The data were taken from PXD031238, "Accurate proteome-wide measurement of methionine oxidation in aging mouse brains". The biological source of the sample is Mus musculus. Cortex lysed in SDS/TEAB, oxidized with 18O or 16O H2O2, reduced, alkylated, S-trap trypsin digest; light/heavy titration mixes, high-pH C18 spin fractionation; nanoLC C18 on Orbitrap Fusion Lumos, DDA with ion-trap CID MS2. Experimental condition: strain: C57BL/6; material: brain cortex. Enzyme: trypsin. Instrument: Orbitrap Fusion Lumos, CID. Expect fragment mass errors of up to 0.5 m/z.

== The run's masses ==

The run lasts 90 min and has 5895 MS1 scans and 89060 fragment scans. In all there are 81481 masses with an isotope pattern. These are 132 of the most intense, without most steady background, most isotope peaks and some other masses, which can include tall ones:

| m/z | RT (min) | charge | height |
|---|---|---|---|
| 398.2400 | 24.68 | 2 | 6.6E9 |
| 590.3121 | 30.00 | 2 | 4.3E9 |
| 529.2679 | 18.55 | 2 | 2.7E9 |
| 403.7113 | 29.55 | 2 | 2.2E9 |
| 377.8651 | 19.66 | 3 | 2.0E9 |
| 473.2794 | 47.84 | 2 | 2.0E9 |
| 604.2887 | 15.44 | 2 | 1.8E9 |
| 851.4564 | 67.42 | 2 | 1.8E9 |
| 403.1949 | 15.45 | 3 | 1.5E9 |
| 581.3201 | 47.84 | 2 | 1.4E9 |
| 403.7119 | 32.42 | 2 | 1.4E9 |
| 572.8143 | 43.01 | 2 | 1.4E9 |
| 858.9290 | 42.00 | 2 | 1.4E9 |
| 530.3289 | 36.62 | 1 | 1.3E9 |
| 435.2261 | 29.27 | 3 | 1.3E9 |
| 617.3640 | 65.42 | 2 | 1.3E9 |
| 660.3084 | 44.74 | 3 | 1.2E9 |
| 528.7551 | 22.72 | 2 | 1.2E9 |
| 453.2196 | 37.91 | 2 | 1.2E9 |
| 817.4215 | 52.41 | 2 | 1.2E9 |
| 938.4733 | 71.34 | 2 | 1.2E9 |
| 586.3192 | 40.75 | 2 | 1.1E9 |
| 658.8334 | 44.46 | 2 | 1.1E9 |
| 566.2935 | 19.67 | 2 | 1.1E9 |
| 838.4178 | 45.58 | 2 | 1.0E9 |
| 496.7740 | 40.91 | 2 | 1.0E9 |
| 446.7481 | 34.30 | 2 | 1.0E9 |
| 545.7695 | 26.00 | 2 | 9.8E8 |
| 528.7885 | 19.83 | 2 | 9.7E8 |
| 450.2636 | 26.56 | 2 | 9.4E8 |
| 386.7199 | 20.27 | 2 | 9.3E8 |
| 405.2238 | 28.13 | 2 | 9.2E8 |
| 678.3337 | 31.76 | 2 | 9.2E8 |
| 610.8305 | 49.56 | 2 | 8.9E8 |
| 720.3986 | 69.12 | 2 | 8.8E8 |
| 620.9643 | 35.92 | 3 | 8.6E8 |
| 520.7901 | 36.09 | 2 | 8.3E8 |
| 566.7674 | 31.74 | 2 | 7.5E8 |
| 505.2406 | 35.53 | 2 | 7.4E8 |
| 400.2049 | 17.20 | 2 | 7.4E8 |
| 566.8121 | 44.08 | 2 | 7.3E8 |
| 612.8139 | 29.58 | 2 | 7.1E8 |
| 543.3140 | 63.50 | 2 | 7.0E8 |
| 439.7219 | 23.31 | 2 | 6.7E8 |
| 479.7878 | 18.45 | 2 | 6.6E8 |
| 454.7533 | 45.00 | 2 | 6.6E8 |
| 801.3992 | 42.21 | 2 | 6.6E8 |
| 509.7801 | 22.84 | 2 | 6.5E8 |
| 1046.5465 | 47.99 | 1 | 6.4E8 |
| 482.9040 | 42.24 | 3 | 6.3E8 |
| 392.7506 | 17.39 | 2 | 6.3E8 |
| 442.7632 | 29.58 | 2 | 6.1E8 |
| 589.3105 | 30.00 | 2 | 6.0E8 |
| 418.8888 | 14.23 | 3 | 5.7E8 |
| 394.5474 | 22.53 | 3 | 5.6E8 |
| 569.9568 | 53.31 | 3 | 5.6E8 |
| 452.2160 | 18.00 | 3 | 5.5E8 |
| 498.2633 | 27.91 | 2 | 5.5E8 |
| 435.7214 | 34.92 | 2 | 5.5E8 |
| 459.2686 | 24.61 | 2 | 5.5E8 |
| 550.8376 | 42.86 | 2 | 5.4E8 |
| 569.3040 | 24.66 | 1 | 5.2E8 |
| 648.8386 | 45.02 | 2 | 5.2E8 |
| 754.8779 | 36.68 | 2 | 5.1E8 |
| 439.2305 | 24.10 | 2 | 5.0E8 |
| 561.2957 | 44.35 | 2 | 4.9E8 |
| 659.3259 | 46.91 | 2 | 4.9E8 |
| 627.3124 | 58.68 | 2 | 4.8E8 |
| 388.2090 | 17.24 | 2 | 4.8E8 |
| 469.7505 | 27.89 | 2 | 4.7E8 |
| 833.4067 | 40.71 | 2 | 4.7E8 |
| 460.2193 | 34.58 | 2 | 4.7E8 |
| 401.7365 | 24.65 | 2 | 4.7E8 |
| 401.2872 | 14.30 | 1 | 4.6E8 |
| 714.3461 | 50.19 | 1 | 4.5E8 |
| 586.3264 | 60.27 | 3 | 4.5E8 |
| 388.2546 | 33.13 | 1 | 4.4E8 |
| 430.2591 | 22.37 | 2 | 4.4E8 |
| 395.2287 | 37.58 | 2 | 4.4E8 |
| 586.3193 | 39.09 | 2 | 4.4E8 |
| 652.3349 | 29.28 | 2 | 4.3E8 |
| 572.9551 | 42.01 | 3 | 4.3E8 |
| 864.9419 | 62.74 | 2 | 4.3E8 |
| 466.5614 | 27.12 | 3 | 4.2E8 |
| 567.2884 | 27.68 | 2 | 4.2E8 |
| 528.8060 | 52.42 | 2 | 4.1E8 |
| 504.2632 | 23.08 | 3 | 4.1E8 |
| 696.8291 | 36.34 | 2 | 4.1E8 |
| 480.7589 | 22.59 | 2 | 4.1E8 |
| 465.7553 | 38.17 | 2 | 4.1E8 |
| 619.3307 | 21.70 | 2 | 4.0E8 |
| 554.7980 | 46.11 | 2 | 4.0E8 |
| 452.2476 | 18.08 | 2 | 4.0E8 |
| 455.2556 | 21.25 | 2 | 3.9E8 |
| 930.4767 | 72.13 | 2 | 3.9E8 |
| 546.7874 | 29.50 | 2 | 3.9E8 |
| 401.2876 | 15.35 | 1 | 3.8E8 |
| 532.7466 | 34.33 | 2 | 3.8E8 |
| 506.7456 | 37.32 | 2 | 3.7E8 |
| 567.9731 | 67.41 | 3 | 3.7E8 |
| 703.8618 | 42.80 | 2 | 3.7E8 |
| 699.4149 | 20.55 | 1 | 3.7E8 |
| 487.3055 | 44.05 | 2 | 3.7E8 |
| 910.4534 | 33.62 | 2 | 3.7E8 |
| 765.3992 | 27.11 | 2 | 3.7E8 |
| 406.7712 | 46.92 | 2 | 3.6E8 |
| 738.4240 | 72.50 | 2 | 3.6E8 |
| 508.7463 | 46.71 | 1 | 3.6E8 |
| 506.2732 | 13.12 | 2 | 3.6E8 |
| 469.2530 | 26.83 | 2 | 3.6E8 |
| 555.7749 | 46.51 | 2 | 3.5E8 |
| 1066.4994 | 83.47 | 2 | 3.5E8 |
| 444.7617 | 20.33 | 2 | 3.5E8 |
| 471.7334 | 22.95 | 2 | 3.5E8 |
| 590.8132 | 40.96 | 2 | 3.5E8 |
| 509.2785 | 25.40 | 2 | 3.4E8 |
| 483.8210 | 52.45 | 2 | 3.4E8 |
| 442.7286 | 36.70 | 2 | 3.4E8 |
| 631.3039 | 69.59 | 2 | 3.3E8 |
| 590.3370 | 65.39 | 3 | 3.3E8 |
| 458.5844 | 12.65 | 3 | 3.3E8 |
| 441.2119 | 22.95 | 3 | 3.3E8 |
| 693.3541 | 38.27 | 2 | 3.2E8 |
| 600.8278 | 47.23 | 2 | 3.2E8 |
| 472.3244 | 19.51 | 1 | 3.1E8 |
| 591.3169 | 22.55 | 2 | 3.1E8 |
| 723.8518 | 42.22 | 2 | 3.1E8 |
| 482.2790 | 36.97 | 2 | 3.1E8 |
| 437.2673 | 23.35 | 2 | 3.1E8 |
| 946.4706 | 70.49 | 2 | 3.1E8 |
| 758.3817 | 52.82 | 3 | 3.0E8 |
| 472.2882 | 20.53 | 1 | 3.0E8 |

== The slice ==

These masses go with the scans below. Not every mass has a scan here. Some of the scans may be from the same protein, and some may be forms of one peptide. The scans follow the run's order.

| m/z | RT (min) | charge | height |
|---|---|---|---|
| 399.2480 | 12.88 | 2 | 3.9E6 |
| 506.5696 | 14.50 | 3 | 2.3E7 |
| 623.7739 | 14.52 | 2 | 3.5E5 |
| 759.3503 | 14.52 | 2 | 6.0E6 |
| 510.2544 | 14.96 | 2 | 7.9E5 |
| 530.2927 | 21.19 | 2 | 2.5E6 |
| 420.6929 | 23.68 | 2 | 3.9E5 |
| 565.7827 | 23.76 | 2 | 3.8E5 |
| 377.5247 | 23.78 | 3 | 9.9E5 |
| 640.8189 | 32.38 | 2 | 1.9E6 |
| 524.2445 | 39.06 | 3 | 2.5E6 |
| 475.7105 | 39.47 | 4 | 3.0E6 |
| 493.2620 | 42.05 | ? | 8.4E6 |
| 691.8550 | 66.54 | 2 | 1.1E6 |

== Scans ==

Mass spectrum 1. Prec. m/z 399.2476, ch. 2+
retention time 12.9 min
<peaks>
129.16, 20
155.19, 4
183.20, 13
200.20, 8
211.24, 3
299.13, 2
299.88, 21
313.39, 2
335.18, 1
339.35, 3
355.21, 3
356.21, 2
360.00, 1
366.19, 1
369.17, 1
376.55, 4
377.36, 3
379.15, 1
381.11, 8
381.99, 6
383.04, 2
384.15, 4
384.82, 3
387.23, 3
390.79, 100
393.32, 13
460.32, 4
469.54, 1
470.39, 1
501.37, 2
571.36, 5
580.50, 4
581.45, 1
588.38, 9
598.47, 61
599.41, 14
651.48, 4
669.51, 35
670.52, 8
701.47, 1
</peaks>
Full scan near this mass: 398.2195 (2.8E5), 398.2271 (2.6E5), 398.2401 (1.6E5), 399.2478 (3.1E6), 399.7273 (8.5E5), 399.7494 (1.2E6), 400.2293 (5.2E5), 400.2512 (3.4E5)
Suggested sequence: KAPPVASK
Probability correct: 98%
Source protein: Erythrocyte membrane protein band 4.1 like 1 (Epb41l1, E9PV14)
Assignments: y6 = 598.47, y7 = 669.51, y6(2+) = 299.88, y1-H2O = 129.16, y6 M+1 = 599.41, b2-NH3 = 183.20, y7 M+1 = 670.52, b2 = 200.20, y6-H2O = 580.50, y4-NH3 = 387.23, y5 = 501.37

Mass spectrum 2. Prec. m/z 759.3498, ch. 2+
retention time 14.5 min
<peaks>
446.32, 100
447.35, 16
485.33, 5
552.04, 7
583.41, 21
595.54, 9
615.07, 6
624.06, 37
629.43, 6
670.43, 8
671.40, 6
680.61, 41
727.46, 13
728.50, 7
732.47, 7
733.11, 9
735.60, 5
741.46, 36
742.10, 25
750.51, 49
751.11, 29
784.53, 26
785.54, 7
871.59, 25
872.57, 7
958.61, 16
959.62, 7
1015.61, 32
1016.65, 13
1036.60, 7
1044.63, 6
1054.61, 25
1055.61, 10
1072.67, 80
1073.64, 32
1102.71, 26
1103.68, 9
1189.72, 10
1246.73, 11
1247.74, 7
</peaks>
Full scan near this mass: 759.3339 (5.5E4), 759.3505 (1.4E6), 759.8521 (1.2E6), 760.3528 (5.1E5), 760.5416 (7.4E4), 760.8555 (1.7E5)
Suggested sequence: GTLGSSGSSGGSHPSSR
Probability correct: 99%
Source protein: Abl interactor 2 (Abi2, A0A087WRS3)
Assignments: y4 = 446.32, b13 = 1072.67, prec-H2O(2+) = 750.51, y15(2+) = 680.61, y14(2+) = 624.06, y11 = 1015.61, b13 M+1 = 1073.64, y8 = 784.53, y12 = 1102.71, y9 = 871.59, b13-H2O = 1054.61, y5 = 583.41, y4 M+1 = 447.35, y10 = 958.61, y7 = 727.46, y11 M+1 = 1016.65, y14 = 1246.73, b13-H2O M+1 = 1055.61, y13 = 1189.72, y13(2+) = 595.54, y12 M+1 = 1103.68, y6 = 670.43, y9 M+1 = 872.57, y12(2+) = 552.04, y7 M+1 = 728.50, y10 M+1 = 959.62, y8 M+1 = 785.54, y14 M+1 = 1247.74, a13 = 1044.63, b8-H2O = 629.43, y14-H2O(2+) = 615.07, b6-H2O = 485.33

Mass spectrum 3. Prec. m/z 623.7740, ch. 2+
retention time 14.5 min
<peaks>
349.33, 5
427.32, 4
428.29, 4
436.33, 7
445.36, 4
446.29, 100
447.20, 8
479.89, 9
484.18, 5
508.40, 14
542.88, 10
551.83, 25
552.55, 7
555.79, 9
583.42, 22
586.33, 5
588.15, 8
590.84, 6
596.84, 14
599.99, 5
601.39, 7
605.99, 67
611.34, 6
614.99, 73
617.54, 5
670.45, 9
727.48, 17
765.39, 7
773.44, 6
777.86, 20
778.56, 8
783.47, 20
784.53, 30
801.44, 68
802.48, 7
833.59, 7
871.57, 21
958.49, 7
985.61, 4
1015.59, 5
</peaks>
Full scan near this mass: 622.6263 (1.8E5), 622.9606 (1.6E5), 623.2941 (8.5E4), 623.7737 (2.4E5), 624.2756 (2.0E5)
Against scan 2, this peptide measures about 271.15 Da lighter. The two peak together, so the shorter may have broken off the longer in the ion source. The peaks in common include scan 2's y5, y6, y7, y8, y9, y10, y11 and y12(2+). Moved by the same mass: that scan's b13 to 801.44 (b10 here).
Suggested sequence: GSSGSSGGSHPSSR
Probability correct: 99%
Source protein: Abl interactor 2 (Abi2, A0A087WRS3)
Assignments: y4 = 446.29, prec-H2O(2+) = 614.99, b10 = 801.44, y8 = 784.53, y12(2+) = 551.83, y5 = 583.42, y9 = 871.57, b10-H2O = 783.47, y7 = 727.48, y11(2+) = 508.40, y12-H2O(2+) = 542.88, y6 = 670.45, y10(2+) = 479.89, y4 M+1 = 447.20, b10 M+1 = 802.48, y10 = 958.49, y9(2+) = 436.33, a10 = 773.44, y11 = 1015.59, y3 = 349.33, b6-H2O = 445.36, y4-H2O = 428.29, b12 = 985.61, y9-H2O(2+) = 427.32

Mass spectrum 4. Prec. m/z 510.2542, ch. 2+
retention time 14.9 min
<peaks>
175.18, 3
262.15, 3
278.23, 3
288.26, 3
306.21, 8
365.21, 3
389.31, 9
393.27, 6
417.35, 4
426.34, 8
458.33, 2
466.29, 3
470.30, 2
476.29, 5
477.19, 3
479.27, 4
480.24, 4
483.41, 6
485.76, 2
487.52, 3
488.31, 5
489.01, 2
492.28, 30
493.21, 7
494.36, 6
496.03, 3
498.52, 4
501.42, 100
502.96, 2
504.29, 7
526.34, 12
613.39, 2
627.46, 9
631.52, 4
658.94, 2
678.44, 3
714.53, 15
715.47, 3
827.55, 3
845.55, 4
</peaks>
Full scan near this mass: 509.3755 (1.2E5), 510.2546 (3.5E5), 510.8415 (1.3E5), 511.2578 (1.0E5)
Suggested sequence: [Gln->pyro-Glu]-QGHSTHTLR
Probability correct: 99%
Source protein: F-box/LRR-repeat protein 16 (Fbxl16, A2RT62)
Assignments: prec-H2O(2+) = 501.42, y6 = 714.53, y4 = 526.34, y5 = 627.46, y3 = 389.31, b3 = 306.21, y7(2+) = 426.34, b4 = 393.27, b5-H2O = 476.29, b8 = 845.55, b8-H2O = 827.55, y1 = 175.18, a4 = 365.21, a5 = 466.29, a3 = 278.23, b6-H2O = 613.39

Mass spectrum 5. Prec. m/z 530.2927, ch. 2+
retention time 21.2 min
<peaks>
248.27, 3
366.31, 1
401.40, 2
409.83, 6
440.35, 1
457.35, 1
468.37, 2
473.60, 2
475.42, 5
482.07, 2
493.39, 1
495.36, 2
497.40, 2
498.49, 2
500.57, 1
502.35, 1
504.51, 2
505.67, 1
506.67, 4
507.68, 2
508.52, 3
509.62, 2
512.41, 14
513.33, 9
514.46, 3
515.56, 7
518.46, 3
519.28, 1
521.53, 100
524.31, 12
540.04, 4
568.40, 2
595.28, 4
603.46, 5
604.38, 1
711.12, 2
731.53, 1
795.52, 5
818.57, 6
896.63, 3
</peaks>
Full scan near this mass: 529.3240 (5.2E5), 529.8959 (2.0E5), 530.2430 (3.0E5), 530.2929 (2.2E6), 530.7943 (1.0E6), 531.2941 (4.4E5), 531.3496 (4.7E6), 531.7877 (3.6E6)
Suggested sequence: QLSQQNLTK
Probability correct: 98%
Source protein: Adenomatous polyposis coli protein (Apc, Q61315)
Assignments: prec-H2O(2+) = 521.53, y7(2+) = 409.83, y7 = 818.57, b7-NH3 = 795.52, y5 = 603.46, y4 = 475.42, y2 = 248.27, b8-NH3 = 896.63, b5-NH3 = 568.40, y5 M+1 = 604.38

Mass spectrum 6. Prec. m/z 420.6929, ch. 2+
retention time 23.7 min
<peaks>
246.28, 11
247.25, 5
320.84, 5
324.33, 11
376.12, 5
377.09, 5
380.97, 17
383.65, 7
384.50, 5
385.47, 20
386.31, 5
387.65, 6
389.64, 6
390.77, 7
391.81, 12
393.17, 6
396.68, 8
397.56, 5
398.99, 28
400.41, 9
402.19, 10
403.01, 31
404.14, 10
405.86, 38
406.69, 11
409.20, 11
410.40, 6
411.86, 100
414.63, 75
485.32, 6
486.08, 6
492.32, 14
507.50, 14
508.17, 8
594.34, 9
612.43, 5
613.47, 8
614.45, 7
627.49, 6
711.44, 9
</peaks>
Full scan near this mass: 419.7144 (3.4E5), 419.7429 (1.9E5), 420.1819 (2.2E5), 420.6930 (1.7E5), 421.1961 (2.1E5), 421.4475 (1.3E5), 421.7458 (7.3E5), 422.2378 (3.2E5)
Suggested sequence: no peptide assigned

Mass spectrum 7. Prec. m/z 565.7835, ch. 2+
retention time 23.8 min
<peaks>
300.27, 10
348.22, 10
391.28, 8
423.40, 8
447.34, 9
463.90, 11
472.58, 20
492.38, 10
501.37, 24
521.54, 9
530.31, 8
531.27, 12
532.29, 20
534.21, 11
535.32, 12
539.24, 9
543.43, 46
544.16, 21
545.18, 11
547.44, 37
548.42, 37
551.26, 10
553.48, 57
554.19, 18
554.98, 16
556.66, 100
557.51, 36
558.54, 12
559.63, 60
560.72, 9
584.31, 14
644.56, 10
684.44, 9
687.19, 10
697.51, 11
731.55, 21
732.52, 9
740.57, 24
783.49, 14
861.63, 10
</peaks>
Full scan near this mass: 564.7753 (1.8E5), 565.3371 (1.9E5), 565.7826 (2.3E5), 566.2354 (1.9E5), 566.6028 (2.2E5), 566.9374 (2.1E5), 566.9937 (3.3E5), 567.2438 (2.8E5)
Suggested sequence: FGNDLHVSNK
Probability correct: 99%
Source protein: Death-associated protein kinase 1 (Dapk1, Q80YE7)
Assignments: prec-H2O(2+) = 556.66, b5 = 547.44, y5 = 584.31, b7 = 783.49, y8(2+) = 463.90, y6 = 697.51, y3 = 348.22, y9(2+) = 492.38, y4 = 447.34, b6 = 684.44, b5-NH3 = 530.31

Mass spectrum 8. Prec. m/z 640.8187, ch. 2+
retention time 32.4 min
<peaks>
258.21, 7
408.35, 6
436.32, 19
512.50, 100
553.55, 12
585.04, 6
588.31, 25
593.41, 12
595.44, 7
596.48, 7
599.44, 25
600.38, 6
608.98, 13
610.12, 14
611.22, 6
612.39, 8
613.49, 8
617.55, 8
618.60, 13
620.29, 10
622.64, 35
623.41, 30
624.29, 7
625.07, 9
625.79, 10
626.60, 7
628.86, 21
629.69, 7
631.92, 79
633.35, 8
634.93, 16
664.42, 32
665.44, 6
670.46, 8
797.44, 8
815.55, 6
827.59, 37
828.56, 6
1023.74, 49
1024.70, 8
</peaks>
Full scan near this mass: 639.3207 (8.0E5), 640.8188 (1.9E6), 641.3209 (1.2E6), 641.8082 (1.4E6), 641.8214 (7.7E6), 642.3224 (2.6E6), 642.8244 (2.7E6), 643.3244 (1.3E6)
Suggested sequence: EQPVYAM[Oxidation]TGLR
Probability correct: 90%
Source protein: Acylglycerol kinase, mitochondrial (Agk, Q9ESW4)
Assignments: y9(2+) = 512.50, prec-H2O(2+) = 631.92, y9 = 1023.74, y7 = 827.59, y6 = 664.42, b5-H2O = 599.44, b4-H2O = 436.32, y5 = 593.41, b5 = 617.55, b6-H2O = 670.46, y9 M+1 = 1024.70, b2 = 258.21, y6 M+1 = 665.44, y7 M+1 = 828.56

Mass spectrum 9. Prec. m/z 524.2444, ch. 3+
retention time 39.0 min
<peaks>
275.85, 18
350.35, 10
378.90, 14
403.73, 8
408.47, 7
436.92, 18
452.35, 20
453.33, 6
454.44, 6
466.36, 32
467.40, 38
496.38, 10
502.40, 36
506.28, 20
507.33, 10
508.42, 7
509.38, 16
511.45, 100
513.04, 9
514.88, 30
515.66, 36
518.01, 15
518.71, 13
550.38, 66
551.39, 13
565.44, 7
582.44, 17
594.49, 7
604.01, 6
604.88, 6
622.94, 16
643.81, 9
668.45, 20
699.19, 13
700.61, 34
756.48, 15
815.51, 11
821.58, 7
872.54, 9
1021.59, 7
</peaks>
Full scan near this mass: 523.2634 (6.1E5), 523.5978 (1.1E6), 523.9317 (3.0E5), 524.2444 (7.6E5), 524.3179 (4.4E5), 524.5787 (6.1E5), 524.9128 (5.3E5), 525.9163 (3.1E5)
Suggested sequence: RGLPDEFGM[Oxidation]PYDR with an M+2 precursor
Probability correct: 98%
Source protein: Protein shisa-6 (Shisa6, Q3UH99)
Assignments: y4 = 550.38, y8(2+) = 515.66, b6 = 668.45, b8(2+) = 436.92, y4(2+) = 275.85, prec-H2O(3+) = 518.01, y4 M+1 = 551.39, b7 = 815.51, b8 = 872.54, b7(2+) = 408.47

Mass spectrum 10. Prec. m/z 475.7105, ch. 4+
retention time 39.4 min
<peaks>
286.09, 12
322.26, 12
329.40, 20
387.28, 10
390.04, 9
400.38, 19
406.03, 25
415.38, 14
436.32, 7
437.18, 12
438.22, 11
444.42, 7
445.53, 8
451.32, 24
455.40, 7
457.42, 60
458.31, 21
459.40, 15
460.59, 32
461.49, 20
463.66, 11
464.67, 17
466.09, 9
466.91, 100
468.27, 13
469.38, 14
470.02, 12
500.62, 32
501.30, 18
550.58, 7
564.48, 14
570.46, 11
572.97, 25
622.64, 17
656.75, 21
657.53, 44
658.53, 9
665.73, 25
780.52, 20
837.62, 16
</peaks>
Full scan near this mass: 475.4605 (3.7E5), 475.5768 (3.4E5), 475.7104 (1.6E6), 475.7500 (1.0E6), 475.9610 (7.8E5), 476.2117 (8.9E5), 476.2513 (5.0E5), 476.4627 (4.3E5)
Suggested sequence: none found

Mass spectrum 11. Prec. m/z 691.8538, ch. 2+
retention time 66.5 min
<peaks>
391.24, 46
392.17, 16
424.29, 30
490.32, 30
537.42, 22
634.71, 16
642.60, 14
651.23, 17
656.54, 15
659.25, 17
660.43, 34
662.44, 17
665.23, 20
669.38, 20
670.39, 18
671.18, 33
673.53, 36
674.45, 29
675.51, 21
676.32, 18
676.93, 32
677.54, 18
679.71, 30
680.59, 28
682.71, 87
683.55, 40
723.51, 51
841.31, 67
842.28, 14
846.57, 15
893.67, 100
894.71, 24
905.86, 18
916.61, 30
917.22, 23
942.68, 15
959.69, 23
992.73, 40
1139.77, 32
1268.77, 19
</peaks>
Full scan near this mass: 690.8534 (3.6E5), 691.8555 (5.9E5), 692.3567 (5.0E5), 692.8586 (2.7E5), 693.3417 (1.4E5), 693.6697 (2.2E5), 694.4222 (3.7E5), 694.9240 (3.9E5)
Suggested sequence: no confident match

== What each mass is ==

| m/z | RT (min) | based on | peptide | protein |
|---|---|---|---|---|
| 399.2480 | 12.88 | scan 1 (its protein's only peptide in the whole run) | KAPPVASK | Epb41l1 (rests on one peptide) |
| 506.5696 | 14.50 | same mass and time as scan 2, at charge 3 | GTLGSSGSSGGSHPSSR | Abi2 |
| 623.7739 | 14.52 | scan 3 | GSSGSSGGSHPSSR | Abi2 |
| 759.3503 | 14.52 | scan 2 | GTLGSSGSSGGSHPSSR | Abi2 |
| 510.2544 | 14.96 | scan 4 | [Gln->pyro-Glu]-QGHSTHTLR | Fbxl16 |
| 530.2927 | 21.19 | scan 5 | QLSQQNLTK | Apc |
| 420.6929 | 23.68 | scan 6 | not assigned | - |
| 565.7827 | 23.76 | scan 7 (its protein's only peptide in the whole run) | FGNDLHVSNK | Dapk1 (rests on one peptide) |
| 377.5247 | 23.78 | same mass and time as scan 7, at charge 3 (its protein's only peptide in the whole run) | FGNDLHVSNK | Dapk1 (rests on one peptide) |
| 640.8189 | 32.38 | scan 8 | EQPVYAM[Oxidation]TGLR | Agk |
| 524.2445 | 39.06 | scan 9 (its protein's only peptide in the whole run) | RGLPDEFGM[Oxidation]PYDR with an M+2 precursor | Shisa6 (rests on one peptide) |
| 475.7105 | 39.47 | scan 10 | not assigned | - |
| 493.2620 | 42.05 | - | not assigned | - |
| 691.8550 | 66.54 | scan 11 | not assigned | - |

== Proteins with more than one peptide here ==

- Scans 2 and 3: 2 peptides of Abl interactor 2 (Abi2, A0A087WRS3). These scans cover residues 184-200 of its 458 residues.